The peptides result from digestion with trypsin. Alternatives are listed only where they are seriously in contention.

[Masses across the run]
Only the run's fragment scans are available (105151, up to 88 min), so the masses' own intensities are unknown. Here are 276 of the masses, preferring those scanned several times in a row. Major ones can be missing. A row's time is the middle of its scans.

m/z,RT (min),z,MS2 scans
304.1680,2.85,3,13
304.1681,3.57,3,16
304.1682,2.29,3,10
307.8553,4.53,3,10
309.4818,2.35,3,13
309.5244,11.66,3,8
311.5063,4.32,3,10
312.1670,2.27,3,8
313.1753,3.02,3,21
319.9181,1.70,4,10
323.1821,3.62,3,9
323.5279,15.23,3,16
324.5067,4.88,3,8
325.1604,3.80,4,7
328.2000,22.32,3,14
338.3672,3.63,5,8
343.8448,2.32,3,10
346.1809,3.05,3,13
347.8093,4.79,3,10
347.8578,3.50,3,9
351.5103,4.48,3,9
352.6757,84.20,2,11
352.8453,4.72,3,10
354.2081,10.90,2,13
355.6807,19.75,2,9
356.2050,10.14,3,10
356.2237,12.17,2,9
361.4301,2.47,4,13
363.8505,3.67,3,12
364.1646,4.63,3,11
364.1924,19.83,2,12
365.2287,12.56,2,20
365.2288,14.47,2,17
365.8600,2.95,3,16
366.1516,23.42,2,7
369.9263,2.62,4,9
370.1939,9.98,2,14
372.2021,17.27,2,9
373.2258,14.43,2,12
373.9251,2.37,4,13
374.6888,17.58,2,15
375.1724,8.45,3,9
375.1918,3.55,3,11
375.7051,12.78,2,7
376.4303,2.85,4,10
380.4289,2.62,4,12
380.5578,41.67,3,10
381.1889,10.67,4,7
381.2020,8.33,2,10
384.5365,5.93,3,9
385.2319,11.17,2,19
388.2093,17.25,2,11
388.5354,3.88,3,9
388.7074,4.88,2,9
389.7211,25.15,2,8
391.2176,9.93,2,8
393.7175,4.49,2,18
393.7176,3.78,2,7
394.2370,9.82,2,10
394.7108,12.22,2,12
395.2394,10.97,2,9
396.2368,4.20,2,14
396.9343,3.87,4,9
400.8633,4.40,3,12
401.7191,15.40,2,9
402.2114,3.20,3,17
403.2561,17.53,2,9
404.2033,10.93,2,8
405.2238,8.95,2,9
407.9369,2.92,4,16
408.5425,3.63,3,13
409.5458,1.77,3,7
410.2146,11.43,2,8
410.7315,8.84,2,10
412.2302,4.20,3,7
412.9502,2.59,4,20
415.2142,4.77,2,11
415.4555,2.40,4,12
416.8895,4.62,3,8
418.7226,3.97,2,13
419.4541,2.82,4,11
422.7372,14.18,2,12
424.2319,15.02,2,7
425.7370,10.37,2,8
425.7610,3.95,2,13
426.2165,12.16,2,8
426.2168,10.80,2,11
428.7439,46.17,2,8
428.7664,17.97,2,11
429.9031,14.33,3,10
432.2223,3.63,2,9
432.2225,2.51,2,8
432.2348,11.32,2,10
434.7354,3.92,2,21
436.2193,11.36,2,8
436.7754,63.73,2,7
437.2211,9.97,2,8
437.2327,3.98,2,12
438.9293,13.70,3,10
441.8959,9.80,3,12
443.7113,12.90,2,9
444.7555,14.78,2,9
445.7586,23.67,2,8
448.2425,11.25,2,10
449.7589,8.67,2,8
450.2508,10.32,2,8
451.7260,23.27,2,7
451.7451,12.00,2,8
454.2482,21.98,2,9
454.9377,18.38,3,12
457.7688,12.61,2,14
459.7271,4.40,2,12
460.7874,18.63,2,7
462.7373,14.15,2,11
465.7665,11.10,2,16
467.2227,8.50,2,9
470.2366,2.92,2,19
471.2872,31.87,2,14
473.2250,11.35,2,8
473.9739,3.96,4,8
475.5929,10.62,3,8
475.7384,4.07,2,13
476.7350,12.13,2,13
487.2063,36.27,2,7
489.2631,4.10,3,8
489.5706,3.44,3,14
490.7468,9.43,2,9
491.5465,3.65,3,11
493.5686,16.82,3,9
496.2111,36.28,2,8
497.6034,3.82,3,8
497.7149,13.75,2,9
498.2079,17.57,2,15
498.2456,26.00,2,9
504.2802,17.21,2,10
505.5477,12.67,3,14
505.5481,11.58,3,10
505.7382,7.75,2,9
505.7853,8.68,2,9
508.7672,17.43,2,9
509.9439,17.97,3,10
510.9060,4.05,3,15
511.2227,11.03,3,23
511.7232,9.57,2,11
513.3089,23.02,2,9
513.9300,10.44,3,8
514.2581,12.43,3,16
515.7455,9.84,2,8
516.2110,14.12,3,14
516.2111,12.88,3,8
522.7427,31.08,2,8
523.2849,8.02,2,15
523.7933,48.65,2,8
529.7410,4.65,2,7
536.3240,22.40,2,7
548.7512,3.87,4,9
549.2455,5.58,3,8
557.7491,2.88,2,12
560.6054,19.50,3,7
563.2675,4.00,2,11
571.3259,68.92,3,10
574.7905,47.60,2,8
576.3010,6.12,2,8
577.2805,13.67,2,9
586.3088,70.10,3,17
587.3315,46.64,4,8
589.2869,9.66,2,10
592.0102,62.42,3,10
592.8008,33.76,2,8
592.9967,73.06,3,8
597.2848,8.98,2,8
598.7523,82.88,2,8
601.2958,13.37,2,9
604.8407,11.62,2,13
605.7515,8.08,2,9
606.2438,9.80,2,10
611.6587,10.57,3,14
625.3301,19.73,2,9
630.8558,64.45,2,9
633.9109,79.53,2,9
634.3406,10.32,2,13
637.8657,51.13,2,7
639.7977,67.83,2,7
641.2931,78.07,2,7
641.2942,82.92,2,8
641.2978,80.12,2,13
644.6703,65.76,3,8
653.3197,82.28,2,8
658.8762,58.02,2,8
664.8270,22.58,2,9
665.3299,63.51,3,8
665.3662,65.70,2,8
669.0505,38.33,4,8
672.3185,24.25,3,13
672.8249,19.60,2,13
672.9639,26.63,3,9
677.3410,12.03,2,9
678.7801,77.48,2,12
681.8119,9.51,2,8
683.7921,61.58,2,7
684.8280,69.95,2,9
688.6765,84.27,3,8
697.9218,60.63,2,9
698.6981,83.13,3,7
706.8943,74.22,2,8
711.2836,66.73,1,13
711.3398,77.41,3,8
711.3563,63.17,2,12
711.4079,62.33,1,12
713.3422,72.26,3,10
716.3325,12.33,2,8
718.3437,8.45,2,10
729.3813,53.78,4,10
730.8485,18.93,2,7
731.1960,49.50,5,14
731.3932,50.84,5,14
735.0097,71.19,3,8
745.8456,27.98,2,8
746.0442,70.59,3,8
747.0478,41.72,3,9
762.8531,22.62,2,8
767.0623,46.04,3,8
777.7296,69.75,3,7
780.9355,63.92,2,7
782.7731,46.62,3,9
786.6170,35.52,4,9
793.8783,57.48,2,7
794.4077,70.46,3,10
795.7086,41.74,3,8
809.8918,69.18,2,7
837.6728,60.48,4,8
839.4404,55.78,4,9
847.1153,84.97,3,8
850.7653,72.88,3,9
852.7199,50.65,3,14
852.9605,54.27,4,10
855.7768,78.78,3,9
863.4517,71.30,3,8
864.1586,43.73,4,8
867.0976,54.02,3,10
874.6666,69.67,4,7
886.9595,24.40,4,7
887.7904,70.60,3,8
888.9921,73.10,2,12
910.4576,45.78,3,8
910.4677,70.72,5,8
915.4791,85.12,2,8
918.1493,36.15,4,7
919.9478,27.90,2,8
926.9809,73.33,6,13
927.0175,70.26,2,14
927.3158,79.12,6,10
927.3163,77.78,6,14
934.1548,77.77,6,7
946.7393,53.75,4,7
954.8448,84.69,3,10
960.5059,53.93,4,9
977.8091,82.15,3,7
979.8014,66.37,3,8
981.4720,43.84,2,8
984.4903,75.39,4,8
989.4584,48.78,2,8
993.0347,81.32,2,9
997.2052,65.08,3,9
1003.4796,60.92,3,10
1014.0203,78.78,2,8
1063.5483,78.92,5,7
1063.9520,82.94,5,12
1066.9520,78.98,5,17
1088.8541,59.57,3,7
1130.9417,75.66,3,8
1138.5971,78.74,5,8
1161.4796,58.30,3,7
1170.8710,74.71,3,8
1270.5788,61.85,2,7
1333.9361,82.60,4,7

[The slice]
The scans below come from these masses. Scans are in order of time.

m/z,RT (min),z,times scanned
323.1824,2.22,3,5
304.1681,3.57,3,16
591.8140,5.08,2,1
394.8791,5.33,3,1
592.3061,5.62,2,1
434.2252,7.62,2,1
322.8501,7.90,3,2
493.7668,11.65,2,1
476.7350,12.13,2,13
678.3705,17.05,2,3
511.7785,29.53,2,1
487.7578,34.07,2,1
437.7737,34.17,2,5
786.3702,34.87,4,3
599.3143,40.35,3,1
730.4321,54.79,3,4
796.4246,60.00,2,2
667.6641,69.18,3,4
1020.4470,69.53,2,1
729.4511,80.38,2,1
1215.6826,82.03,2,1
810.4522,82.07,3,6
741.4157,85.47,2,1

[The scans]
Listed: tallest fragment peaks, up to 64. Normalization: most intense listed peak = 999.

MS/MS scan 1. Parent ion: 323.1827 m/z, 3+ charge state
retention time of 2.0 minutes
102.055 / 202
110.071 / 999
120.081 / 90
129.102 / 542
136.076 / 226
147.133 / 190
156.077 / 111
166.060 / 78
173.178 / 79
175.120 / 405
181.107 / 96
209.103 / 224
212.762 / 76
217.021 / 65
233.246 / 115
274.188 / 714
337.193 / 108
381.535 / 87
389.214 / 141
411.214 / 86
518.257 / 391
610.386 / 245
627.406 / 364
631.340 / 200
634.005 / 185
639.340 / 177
Labelled peaks: 175.120 (y1 +R); 274.188 (y2 +V); 389.214 (y3 +D); 518.257 (y4 +E); 631.340 (y5 +I); 337.193 (b3 +KAH); 411.214 (y7-H2O^2); 181.107 (int. AH-CO); 209.103 (int. AH); 102.055 (E immonium); 110.071 (H immonium)
Peptide call: KAHIEDVR, probability 0.99

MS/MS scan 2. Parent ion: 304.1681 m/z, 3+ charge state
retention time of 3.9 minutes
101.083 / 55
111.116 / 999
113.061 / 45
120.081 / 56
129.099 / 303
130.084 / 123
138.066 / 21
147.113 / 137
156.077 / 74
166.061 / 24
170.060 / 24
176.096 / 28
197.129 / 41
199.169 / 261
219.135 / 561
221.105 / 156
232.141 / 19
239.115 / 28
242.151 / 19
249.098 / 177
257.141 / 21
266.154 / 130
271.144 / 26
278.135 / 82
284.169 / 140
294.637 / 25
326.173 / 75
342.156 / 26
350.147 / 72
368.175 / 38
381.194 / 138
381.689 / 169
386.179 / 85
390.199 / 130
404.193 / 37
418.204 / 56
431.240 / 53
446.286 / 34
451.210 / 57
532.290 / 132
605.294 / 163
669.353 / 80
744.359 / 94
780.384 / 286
Labelled peaks: 147.113 (y1 +K); 284.169 (y2 +H); 431.240 (y3 +F); 532.290 (y4 +T); 669.353 (y5 +H); 242.151 (b2 +LQ); 130.084 (y1-NH3); 326.173 (y5-H2O^2); 780.384 (y6-NH3); 390.199 (y6-H2O^2); 120.081 (F immonium)
Peptide call: LQHTFHK, probability 0.99

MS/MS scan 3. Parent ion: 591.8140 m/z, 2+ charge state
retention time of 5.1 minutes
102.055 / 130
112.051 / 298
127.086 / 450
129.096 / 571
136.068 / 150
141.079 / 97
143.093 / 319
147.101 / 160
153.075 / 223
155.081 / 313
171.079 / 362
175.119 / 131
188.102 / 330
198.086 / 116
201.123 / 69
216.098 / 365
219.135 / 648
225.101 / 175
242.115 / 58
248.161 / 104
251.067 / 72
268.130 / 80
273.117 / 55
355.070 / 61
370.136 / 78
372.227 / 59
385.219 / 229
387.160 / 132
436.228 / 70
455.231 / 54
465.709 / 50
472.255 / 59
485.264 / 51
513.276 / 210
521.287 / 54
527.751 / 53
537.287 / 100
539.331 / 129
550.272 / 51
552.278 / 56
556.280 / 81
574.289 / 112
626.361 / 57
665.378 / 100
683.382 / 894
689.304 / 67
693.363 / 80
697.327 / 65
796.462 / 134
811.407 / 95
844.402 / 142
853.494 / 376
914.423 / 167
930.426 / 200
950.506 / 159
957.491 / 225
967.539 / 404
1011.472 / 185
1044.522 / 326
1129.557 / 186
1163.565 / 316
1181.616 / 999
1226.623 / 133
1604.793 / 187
Labelled peaks: 248.161 (y2 +TK); 385.219 (y3 +H); 513.276 (y4 +Q); 626.361 (y5 +I); 683.382 (y6 +G); 796.462 (y7 +I); 853.494 (y8 +G); 967.539 (y9 +N); 216.098 (b2 +NT); 387.160 (b4 +NG); 665.378 (y6-H2O); 950.506 (y9-NH3); 198.086 (b2-H2O); 370.136 (b4-NH3); 188.102 (a2); 273.117 (int. TNG); 436.228 (int. GIQH)
Peptide call: NTNGIGIQHTK, probability 0.99

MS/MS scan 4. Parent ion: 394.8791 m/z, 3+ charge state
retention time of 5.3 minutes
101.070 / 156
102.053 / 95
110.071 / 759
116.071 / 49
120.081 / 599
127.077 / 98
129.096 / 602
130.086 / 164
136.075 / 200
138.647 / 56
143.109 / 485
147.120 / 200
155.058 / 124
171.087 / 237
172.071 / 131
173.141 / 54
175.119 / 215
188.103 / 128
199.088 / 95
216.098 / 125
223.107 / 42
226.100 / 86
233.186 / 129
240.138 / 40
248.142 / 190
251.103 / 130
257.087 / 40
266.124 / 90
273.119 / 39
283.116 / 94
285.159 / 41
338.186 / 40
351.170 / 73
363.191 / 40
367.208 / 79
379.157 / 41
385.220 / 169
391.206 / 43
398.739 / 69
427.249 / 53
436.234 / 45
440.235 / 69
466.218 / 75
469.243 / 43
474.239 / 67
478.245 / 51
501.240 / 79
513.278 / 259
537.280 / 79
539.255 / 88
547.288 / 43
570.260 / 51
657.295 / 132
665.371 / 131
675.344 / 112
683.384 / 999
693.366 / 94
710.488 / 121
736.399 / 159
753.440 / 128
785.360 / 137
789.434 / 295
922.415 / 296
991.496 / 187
Same neutral mass as scan 3, at another charge and at about the same time. Recurring here: scan 3's b2, y3, y4 and y6.
Labelled peaks: 385.220 (y3 +HTK); 513.278 (y4 +Q); 683.384 (y6 +GI); 398.739 (y7^2 +I); 427.249 (y8^2 +G); 216.098 (b2 +NT); 130.086 (y1-NH3); 116.071 (y2-NH3^2); 367.208 (y3-H2O); 665.371 (y6-H2O); 539.255 (b6-H2O); 188.103 (a2); 273.119 (int. TNG); 285.159 (int. NGI); 436.234 (int. GIQH); 101.070 (Q immonium); 110.071 (H immonium)
Peptide call: NTNGIGIQHTK, probability 0.99

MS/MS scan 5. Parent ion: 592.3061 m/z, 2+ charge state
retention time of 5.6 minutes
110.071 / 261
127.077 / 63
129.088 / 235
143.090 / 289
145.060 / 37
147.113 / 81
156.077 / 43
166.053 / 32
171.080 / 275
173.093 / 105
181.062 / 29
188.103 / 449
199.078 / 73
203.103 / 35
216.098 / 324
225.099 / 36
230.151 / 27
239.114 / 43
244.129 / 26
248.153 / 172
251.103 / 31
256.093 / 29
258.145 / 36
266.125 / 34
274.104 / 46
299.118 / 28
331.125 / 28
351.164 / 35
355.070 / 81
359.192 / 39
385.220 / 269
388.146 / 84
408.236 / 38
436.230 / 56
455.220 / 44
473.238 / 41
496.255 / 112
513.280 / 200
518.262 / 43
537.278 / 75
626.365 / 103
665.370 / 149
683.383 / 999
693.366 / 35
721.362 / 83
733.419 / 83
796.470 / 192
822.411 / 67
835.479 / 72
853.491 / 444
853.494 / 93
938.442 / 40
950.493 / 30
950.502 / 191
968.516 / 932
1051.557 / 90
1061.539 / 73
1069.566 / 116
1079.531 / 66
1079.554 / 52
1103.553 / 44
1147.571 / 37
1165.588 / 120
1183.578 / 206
Relative to scan 4, the neutral mass is about 0.98 Da heavier. Recurring here: that scan's b2, y3, y4 and y6.
Labelled peaks: 147.113 (y1 +K); 385.220 (y3 +HT); 513.280 (y4 +Q); 626.365 (y5 +I); 683.383 (y6 +G); 796.470 (y7 +I); 853.491 (y8 +G); 968.516 (y9 +N[Deamidated]); 1069.566 (y10 +T); 216.098 (b2 +NT); 331.125 (b3 +N[Deamidated]); 388.146 (b4 +G); 230.151 (y2-H2O); 496.255 (y4-NH3); 665.370 (y6-H2O); 835.479 (y8-H2O); 950.502 (y9-H2O); 1051.557 (y10-H2O); 188.103 (a2); 239.114 (int. HT); 256.093 (int. TN[Deamidated]G-H2O); 266.125 (int. QH); 274.104 (int. TN[Deamidated]G); 436.230 (int. GIQH); 110.071 (H immonium)
Peptide call: NTN[Deamidated]GIGIQHTK, probability 0.99

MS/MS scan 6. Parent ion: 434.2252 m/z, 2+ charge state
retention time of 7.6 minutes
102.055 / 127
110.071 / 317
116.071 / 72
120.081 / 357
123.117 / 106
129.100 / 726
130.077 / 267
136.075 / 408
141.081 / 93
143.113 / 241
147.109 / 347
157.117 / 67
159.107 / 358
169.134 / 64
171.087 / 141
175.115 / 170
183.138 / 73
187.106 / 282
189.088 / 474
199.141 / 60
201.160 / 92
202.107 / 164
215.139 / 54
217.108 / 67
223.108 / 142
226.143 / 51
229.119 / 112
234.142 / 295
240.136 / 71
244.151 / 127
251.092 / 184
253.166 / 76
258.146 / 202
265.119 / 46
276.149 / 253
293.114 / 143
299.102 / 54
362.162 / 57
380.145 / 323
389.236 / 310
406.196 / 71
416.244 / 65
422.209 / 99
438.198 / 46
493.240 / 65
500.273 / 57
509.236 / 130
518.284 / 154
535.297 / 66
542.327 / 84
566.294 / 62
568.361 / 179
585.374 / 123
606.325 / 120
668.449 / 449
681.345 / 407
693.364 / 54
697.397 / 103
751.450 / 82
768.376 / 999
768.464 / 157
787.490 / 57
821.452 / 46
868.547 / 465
Labelled peaks: 389.236 (y3 +IEK); 518.284 (y4 +E); 681.345 (y5 +Y); 768.376 (y6 +S); 187.106 (b2 +VS); 129.100 (y1-H2O); 258.146 (y2-H2O); 500.273 (y4-H2O); 380.145 (int. SYE); 406.196 (int. YEI); 102.055 (E immonium); 136.075 (Y immonium)
Peptide call: VSYEIEK, probability 0.95

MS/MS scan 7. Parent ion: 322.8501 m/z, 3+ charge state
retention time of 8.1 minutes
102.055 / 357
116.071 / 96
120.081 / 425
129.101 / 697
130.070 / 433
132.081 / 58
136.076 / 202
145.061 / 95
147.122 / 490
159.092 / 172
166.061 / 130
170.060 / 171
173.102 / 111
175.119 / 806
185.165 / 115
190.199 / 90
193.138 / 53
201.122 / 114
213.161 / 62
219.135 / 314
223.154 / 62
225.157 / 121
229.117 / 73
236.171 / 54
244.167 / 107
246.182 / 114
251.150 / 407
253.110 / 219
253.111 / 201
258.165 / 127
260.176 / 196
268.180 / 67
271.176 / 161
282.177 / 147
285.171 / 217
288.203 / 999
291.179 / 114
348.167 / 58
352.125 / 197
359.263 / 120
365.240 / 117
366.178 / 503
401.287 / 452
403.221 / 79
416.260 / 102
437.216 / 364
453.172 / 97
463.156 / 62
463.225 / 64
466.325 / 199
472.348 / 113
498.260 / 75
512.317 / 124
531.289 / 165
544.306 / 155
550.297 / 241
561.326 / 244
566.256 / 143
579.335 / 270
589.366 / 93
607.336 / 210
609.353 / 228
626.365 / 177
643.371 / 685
Labelled peaks: 175.119 (y1 +R); 288.203 (y2 +L); 401.287 (y3 +L); 251.150 (b2 +IH); 366.178 (b3 +D); 437.216 (b4 +A); 566.256 (b5 +E); 271.176 (y2-NH3); 512.317 (y4-H2O); 348.167 (b3-H2O); 223.154 (a2); 453.172 (int. HDAE); 102.055 (E immonium)
Peptide call: IHDAELLR, probability 0.99

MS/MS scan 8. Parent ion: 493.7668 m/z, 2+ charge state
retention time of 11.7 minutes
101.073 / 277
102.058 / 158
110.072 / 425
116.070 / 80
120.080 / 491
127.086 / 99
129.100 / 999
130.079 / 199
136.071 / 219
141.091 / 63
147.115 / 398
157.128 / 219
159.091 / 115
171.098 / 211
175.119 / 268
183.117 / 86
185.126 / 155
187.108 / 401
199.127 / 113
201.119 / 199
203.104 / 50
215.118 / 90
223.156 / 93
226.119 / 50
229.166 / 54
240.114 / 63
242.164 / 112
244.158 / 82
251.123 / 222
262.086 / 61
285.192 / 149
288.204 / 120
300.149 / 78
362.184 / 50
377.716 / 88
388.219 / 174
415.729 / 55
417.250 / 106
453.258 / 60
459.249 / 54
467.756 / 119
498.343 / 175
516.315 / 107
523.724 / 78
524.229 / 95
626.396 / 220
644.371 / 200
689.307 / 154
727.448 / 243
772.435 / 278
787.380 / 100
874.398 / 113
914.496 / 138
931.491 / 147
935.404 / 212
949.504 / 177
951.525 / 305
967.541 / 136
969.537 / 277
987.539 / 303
Labelled peaks: 175.119 (y1 +R); 288.204 (y2 +L); 417.250 (y3 +E); 516.315 (y4 +V); 644.371 (y5 +Q); 772.435 (y6 +Q); 377.716 (y6-H2O^2); 187.108 (a2); 101.073 (Q immonium)
Peptide call: DVQQVELR, probability 0.90

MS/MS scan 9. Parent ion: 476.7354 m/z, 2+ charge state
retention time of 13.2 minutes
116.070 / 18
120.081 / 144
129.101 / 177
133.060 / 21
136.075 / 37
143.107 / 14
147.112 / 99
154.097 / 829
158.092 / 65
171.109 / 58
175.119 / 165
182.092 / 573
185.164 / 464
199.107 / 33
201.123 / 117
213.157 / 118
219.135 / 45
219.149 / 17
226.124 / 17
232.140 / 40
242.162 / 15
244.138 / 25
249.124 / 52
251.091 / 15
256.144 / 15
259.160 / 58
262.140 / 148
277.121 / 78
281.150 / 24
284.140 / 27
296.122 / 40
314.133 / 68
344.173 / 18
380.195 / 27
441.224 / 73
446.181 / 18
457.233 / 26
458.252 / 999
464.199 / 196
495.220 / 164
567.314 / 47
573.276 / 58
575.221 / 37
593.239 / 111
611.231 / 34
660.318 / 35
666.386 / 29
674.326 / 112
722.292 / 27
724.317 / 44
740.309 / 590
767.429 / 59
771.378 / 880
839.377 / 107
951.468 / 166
Labelled peaks: 147.112 (y1 +K); 262.140 (y2 +D); 464.199 (y4 +SD); 593.239 (y5 +E); 740.309 (y6 +F); 839.377 (y7 +V); 213.157 (b2 +LV); 129.101 (y1-H2O); 446.181 (y4-H2O); 575.221 (y5-H2O); 722.292 (y6-H2O); 185.164 (a2); 120.081 (F immonium)
Peptide call: LVFESDDK, probability 0.99

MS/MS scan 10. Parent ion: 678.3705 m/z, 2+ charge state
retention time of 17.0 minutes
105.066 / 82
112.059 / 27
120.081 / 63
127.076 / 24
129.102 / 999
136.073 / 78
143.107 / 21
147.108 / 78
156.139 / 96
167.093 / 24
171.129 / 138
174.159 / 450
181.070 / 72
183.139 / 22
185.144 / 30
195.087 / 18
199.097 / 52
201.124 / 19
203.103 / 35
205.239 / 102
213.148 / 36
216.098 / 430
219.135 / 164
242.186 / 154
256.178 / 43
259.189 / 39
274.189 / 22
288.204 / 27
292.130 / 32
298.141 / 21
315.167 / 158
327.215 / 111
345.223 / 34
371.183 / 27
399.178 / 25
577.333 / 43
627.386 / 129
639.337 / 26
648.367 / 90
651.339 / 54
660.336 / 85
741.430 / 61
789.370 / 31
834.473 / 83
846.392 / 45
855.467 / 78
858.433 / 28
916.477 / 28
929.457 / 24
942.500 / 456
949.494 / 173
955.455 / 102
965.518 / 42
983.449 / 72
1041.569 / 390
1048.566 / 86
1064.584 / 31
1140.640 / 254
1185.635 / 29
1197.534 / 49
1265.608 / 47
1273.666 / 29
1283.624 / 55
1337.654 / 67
Labelled peaks: 288.204 (y2 +IR); 627.386 (y5 +PEL); 741.430 (y6 +N); 855.467 (y7 +N); 942.500 (y8 +S); 1041.569 (y9 +V); 1140.640 (y10 +V); 216.098 (b2 +SQ); 315.167 (b3 +V); 955.455 (b9); 298.141 (b3-NH3)
Peptide call: SQVVSNNPELIR, probability 0.99

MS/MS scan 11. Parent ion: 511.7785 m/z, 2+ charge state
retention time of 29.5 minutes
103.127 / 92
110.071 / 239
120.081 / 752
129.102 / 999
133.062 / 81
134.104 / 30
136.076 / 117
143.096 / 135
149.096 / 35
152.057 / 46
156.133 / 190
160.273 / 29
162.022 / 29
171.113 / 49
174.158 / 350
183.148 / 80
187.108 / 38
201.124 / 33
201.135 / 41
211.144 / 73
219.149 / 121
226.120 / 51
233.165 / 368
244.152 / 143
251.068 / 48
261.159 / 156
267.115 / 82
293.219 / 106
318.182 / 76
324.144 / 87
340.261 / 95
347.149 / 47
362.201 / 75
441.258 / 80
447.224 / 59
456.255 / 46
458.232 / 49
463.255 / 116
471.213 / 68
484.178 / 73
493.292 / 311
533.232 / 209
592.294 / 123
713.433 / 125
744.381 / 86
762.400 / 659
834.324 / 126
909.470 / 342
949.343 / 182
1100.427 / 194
Labelled peaks: 362.201 (y3 +TNK); 909.470 (y8); 261.159 (b2 +IF); 762.400 (b7); 129.102 (y1-H2O); 744.381 (b7-H2O); 233.165 (a2); 120.081 (F immonium)
Peptide call: IFSLAETNK, probability 0.50 or LFTDQISAK, probability 0.05
More than one sequence is compatible with the scan.

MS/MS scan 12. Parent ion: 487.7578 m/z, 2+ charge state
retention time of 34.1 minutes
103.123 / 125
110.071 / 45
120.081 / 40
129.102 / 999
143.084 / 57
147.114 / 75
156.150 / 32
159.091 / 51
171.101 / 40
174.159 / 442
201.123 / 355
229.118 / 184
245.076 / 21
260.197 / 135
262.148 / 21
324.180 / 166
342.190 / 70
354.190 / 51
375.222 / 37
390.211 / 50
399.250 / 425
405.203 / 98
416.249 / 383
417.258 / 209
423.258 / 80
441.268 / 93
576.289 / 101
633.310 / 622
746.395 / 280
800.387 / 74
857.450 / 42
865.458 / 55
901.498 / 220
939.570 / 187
Labelled peaks: 262.148 (y2 +SR); 390.211 (y3 +Q); 576.289 (y4 +W); 633.310 (y5 +G); 746.395 (y6 +I); 229.118 (b2 +DL); 800.387 (b7); 201.123 (a2); 159.091 (W immonium)
Peptide call: DLIGWQSR, probability 0.90 or DLLGWQSR, probability 0.05
The I/L forms fit the peaks equally well.

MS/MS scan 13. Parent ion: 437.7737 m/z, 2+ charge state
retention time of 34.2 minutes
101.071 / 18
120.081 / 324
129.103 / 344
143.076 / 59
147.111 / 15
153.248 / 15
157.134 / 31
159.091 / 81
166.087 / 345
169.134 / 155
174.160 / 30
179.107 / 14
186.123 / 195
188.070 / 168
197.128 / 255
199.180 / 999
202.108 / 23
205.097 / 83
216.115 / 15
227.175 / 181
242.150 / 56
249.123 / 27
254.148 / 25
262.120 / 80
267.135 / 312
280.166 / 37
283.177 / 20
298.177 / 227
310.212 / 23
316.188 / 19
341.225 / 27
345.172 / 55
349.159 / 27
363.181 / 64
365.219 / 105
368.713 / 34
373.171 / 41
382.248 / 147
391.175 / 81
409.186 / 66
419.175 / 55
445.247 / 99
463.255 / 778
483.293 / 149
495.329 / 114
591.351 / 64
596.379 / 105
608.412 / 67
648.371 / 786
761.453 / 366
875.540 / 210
Labelled peaks: 166.087 (y1 +F); 267.135 (y2 +T); 463.255 (y4 +PV); 591.351 (y5 +K); 648.371 (y6 +G); 761.453 (y7 +L); 227.175 (b2 +LL); 608.412 (b6); 249.123 (y2-H2O); 445.247 (y4-H2O); 199.180 (a2); 169.134 (int. PV-CO); 186.123 (int. GK); 197.128 (int. PV); 280.166 (int. PVT-H2O); 283.177 (int. GKP); 298.177 (int. PVT); 382.248 (int. GKPV); 120.081 (F immonium)
Peptide call: LLGKPVTF, probability 0.99

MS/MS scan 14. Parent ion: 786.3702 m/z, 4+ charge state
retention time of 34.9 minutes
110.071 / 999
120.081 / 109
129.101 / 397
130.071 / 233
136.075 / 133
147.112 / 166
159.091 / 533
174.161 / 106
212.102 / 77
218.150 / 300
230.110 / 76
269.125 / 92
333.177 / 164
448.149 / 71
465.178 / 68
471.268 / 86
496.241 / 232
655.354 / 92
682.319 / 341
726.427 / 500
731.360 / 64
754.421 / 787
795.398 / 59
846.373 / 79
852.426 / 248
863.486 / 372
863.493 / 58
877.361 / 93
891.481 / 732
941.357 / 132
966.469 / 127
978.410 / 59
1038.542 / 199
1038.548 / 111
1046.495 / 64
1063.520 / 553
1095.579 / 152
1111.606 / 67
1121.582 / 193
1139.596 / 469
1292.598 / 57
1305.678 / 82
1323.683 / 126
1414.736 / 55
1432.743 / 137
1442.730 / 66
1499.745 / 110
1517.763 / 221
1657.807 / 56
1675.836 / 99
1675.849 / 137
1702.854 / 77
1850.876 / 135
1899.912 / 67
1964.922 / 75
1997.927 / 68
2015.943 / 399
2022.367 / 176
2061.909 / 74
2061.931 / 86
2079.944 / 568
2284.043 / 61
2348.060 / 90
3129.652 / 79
Labelled peaks: 147.112 (y1 +K); 218.150 (y2 +A); 333.177 (y3 +D); 496.241 (y4 +Y); 682.319 (y5 +W); 795.398 (y6 +L); 852.426 (y7 +G); 966.469 (y8 +N); 1063.520 (y9 +P); 1292.598 (y11 +ND); 471.268 (b4); 655.354 (b6 +PS); 754.421 (b7 +V); 891.481 (b8 +H); 1038.548 (b9 +F); 1139.596 (b10 +T); 1323.683 (b12 +PS); 1517.763 (b14 +HG); 1850.876 (b16 +WM[Oxidation]); 1964.922 (b17 +N); 2079.944 (b18 +D); 2348.060 (b21 +PNG); 1046.495 (y9-NH3); 1121.582 (b10-H2O); 1305.678 (b12-H2O); 1442.730 (b13-H2O); 1499.745 (b14-H2O); 2015.943 (b18-CH4SO); 2061.931 (b18-H2O); 726.427 (a7); 863.486 (a8); 1111.606 (a10); 212.102 (int. PN); 269.125 (int. PNG); 465.178 (int. WYD); 110.071 (H immonium); 120.081 (F immonium); 136.075 (Y immonium); 159.091 (W immonium)
Peptide call: SLNRPSVHFTPSHGWM[Oxidation]NDPNGLWYDAK, probability 0.80 or SLNRPSVHFTPSHGW[Oxidation]MNDPNGLWYDAK, probability 0.15
The peaks do not settle the modification site.

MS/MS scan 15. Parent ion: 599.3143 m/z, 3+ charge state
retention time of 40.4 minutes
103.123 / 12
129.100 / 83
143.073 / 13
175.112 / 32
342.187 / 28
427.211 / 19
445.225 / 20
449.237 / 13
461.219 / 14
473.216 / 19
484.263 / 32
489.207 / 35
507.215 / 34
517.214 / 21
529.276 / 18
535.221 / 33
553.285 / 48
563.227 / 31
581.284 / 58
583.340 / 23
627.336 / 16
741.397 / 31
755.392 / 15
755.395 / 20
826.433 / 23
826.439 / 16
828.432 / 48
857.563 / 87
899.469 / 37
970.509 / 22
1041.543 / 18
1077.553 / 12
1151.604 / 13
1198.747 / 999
Labelled peaks: 484.263 (y4); 741.397 (y7 +SAV); 828.432 (y8 +S); 899.469 (y9 +A); 970.509 (y10 +A); 1041.543 (y11 +A); 627.336 (b6); 755.395 (b7 +Q); 826.433 (b8 +A); 1151.604 (y12-H2O)
Peptide call: PSLSEIQAAASSAVTAHR, probability 0.90

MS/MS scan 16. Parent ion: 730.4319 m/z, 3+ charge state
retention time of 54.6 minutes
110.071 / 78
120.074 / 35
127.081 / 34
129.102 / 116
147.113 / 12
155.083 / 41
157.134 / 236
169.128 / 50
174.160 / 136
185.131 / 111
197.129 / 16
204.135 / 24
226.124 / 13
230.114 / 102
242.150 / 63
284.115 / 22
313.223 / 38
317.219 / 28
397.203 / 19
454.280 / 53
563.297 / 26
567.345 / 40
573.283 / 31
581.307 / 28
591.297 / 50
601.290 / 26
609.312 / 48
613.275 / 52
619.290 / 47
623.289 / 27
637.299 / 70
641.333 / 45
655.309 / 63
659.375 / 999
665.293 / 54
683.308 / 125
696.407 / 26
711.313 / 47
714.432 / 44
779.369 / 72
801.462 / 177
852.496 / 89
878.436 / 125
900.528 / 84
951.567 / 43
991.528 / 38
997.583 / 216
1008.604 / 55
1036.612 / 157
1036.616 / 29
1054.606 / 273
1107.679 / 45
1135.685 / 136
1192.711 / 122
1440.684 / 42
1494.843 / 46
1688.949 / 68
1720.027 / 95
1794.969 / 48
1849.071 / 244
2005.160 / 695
Labelled peaks: 147.113 (y1 +K); 204.135 (y2 +G); 317.219 (y3 +L); 454.280 (y4 +H); 714.432 (y6 +FL); 801.462 (y7 +S); 900.528 (y8 +V); 997.583 (y9 +P); 1054.606 (y10 +G); 1720.027 (y16); 1849.071 (y17 +E); 2005.160 (y19 +GV); 185.131 (b2 +AL); 242.150 (b3 +G); 1036.616 (b10); 1135.685 (b11 +V); 1192.711 (b12 +G); 129.102 (y1-H2O); 157.134 (a2); 155.083 (int. GP); 197.129 (int. PV); 110.071 (H immonium)
Peptide call: ALGVETRPVLVGPVSFLHLGK, probability 0.99

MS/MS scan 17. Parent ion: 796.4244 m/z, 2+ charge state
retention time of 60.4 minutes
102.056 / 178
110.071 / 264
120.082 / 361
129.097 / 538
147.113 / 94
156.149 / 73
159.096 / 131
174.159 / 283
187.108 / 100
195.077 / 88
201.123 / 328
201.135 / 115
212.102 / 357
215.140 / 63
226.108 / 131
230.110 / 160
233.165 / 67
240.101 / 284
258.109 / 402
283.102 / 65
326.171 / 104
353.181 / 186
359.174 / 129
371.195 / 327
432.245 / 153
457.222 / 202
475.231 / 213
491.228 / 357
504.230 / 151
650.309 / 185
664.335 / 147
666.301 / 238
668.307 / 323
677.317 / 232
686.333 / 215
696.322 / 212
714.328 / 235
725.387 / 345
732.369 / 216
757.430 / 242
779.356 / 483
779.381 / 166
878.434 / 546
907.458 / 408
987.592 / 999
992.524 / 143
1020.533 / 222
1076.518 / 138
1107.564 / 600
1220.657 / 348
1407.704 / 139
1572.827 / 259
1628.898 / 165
Labelled peaks: 147.113 (y1 +K); 666.301 (y5); 907.458 (y7 +IQ); 1020.533 (y8 +I); 1107.564 (y9 +S); 1220.657 (y10 +I); 258.109 (b2 +QE); 371.195 (b3 +I); 240.101 (b2-H2O); 353.181 (b3-H2O); 230.110 (a2); 102.056 (E immonium); 120.082 (F immonium)
Peptide call: QEIISIIQEFNEK as its M+1 isotope, probability 0.99

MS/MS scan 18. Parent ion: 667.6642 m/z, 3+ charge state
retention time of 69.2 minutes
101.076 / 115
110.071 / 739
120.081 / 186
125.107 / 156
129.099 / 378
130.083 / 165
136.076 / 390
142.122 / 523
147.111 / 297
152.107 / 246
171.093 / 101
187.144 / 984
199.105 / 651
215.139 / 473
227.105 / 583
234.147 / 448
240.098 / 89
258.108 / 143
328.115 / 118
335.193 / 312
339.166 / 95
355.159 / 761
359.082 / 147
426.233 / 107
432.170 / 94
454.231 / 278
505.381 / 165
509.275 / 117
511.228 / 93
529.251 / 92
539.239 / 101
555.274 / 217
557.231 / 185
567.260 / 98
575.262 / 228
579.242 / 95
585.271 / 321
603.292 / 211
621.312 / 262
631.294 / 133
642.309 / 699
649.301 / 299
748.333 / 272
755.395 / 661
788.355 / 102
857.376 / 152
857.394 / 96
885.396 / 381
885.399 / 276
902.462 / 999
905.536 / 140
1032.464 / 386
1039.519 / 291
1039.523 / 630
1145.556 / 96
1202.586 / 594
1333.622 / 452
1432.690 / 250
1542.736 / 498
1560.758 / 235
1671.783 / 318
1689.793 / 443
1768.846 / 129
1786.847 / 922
Labelled peaks: 147.111 (y1 +K); 234.147 (y2 +S); 335.193 (y3 +T); 555.274 (y5 +GY); 642.309 (y6 +S); 755.395 (y7 +I); 902.462 (y8 +F); 1039.519 (y9 +H); 1202.586 (y10 +Y); 1333.622 (y11 +M); 1432.690 (y12 +V); 1560.758 (y13 +Q); 1689.793 (y14 +E); 1786.847 (y15 +P); 215.139 (b2 +LT); 1542.736 (y13-H2O); 1671.783 (y14-H2O); 1768.846 (y15-H2O); 187.144 (a2); 240.098 (int. EQ-H2O); 258.108 (int. EQ); 355.159 (int. PEQ); 432.170 (int. MYH); 454.231 (int. PEQV); 579.242 (int. MYHF); 585.271 (int. PEQVM); 748.333 (int. PEQVMY); 110.071 (H immonium); 120.081 (F immonium); 136.076 (Y immonium)
Peptide call: LTPEQVMYHFISGYTSK, probability 0.99

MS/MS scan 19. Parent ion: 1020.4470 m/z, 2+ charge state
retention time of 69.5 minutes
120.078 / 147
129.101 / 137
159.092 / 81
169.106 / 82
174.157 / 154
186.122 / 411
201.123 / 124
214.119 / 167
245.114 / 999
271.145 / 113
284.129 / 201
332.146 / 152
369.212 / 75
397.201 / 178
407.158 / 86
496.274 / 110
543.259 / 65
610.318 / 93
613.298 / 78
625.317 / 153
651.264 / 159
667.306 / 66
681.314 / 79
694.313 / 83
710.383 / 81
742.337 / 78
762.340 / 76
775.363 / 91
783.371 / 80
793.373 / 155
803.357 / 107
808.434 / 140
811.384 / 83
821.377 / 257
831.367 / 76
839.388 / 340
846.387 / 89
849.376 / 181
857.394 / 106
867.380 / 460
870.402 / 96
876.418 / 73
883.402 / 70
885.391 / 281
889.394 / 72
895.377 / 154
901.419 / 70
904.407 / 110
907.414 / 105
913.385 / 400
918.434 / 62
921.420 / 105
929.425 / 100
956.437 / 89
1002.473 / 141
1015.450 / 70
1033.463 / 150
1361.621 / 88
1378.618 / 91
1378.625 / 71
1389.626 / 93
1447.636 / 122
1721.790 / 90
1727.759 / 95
Labelled peaks: 245.114 (y2 +PE); 332.146 (y3 +S); 651.264 (y6 +FGD); 821.377 (y8 +GI); 613.298 (b7); 742.337 (b8 +E); 870.402 (b9 +Q); 1033.463 (b10 +Y); 803.357 (y8-H2O); 1015.450 (b10-H2O); 214.119 (a3); 407.158 (int. FGDS); 120.078 (F immonium); 159.092 (W immonium)
Peptide call: SPGSQGVEQYWGIFGDSPE, probability 0.90

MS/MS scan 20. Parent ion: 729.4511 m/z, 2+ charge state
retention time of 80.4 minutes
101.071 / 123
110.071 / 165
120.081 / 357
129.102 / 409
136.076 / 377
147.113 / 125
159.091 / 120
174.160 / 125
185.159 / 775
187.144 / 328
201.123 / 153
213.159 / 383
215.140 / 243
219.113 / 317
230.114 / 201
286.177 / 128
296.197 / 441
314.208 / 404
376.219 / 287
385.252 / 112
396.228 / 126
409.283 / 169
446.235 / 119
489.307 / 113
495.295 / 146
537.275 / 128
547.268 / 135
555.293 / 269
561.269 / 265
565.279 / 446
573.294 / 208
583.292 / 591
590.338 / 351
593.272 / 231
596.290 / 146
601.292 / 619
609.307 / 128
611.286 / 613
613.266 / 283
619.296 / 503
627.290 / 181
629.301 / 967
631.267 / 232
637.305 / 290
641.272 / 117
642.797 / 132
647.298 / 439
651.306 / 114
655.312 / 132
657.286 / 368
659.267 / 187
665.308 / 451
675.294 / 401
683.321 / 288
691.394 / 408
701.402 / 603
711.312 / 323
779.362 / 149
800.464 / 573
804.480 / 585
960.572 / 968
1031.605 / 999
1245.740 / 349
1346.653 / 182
Labelled peaks: 147.113 (y1 +K); 376.219 (y3 +TQ); 489.307 (y4 +L); 691.394 (y6 +TT); 804.480 (y7 +L); 960.572 (y9 +GV); 1031.605 (y10 +A); 1245.740 (y12 +TL); 213.159 (b2 +LV); 314.208 (b3 +T); 129.102 (y1-H2O); 296.197 (b3-H2O); 409.283 (b4-H2O); 286.177 (int. TLA); 101.071 (Q immonium)
Peptide call: LVTLAGVLTTLTQK, probability 0.99

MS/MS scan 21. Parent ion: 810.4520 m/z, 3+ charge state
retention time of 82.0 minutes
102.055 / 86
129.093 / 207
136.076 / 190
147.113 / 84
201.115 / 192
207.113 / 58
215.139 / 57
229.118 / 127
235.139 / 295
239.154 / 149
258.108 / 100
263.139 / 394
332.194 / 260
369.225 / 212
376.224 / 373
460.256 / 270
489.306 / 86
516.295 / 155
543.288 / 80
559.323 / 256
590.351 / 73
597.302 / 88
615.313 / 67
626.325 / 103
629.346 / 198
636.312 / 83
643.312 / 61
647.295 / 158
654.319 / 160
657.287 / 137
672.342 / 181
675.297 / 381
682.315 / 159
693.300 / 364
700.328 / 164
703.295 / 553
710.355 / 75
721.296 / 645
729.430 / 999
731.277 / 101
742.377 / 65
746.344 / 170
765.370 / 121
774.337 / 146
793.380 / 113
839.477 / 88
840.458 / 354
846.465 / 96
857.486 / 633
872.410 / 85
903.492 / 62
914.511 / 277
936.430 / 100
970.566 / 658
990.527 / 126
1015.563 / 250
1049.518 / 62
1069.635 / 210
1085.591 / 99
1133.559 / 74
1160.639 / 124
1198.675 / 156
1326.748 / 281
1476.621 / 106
Labelled peaks: 147.113 (y1 +K); 332.194 (y4 +GGA); 460.256 (y5 +Q); 559.323 (y6 +V); 729.430 (y8 +GL); 857.486 (y9 +Q); 970.566 (y10 +L); 1069.635 (y11 +V); 1198.675 (y12 +E); 1326.748 (y14 +GA); 263.139 (b2 +YV); 376.224 (b3 +L); 489.306 (b4 +I); 590.351 (b5 +T); 846.465 (b9); 903.492 (b10 +G); 990.527 (b11 +S); 1160.639 (b13 +IG); 840.458 (y9-NH3); 1085.591 (b12-H2O); 215.139 (int. IT); 229.118 (int. EV); 258.108 (int. GAE); 102.055 (E immonium); 136.076 (Y immonium)
Peptide call: YVLITGAGAGSIGAEVLQGLVQGGAK, probability 0.99

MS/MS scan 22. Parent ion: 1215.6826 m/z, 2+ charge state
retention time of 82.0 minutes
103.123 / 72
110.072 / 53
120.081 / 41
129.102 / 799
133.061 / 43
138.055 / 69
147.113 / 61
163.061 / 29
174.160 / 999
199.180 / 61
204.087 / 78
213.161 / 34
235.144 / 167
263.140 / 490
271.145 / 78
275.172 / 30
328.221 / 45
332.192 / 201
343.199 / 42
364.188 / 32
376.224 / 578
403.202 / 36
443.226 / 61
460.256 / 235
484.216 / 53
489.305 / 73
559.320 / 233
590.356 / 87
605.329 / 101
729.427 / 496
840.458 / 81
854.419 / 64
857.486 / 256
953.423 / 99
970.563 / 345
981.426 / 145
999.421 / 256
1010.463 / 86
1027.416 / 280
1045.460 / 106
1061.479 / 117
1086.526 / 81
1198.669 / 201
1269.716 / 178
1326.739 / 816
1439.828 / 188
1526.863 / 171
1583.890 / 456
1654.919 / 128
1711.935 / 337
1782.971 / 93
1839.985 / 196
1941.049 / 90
Labelled peaks: 147.113 (y1 +K); 275.172 (y3 +GA); 332.192 (y4 +G); 460.256 (y5 +Q); 559.320 (y6 +V); 729.427 (y8 +GL); 857.486 (y9 +Q); 970.563 (y10 +L); 1198.669 (y12 +EV); 1269.716 (y13 +A); 1326.739 (y14 +G); 1439.828 (y15 +I); 1526.863 (y16 +S); 1583.890 (y17 +G); 1654.919 (y18 +A); 1711.935 (y19 +G); 1782.971 (y20 +A); 1839.985 (y21 +G); 1941.049 (y22 +T); 263.140 (b2 +YV); 376.224 (b3 +L); 489.305 (b4 +I); 590.356 (b5 +T); 129.102 (y1-H2O); 443.226 (y5-NH3); 840.458 (y9-NH3); 235.144 (a2); 213.161 (int. VL); 328.221 (int. LIT); 343.199 (int. ITGA)
Peptide call: YVLITGAGAGSIGAEVLQGLVQGGAK as its M+1 isotope, probability 0.90

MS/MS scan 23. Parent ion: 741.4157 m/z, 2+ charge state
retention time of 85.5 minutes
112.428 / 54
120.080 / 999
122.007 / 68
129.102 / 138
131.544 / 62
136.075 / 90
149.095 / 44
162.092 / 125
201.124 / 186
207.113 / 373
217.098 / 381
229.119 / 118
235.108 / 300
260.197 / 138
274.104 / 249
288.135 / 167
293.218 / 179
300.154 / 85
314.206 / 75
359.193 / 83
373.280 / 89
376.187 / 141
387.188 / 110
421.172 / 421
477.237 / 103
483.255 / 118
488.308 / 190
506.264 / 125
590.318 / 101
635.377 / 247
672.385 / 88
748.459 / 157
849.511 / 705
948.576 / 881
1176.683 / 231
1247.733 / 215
Labelled peaks: 260.197 (y2 +IK); 373.280 (y3 +L); 488.308 (y4 +D); 635.377 (y5 +F); 748.459 (y6 +L); 849.511 (y7 +T); 948.576 (y8 +V); 1176.683 (y10 +DI); 1247.733 (y11 +A); 235.108 (b2 +FS); 421.172 (b4 +AD); 129.102 (y1-H2O); 217.098 (b2-H2O); 288.135 (b3-H2O); 207.113 (a2); 201.124 (int. VT); 229.119 (int. DI); 274.104 (int. SAD); 300.154 (int. ADI); 314.206 (int. IVT); 376.187 (int. LFD); 387.188 (int. SADI); 477.237 (int. TLFD); 120.080 (F immonium)
Peptide call: FSADIVTLFDLIK, probability 0.99

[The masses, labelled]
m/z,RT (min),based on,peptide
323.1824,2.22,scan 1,KAHIEDVR
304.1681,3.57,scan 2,LQHTFHK
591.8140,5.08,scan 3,NTNGIGIQHTK
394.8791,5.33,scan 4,NTNGIGIQHTK
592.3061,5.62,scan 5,NTN[Deamidated]GIGIQHTK
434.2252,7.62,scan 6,VSYEIEK
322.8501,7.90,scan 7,IHDAELLR
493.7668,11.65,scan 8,DVQQVELR
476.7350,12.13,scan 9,LVFESDDK
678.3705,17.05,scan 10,SQVVSNNPELIR
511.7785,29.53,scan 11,IFSLAETNK (only a guess)
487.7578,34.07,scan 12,DLIGWQSR
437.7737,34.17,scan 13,LLGKPVTF
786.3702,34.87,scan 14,SLNRPSVHFTPSHGWM[Oxidation]NDPNGLWYDAK (site uncertain)
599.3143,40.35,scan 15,PSLSEIQAAASSAVTAHR
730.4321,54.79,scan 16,ALGVETRPVLVGPVSFLHLGK
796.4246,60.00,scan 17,QEIISIIQEFNEK as its M+1 isotope
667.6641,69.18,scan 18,LTPEQVMYHFISGYTSK
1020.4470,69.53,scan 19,SPGSQGVEQYWGIFGDSPE
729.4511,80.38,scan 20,LVTLAGVLTTLTQK
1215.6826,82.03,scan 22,YVLITGAGAGSIGAEVLQGLVQGGAK as its M+1 isotope
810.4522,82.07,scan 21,YVLITGAGAGSIGAEVLQGLVQGGAK
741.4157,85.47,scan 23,FSADIVTLFDLIK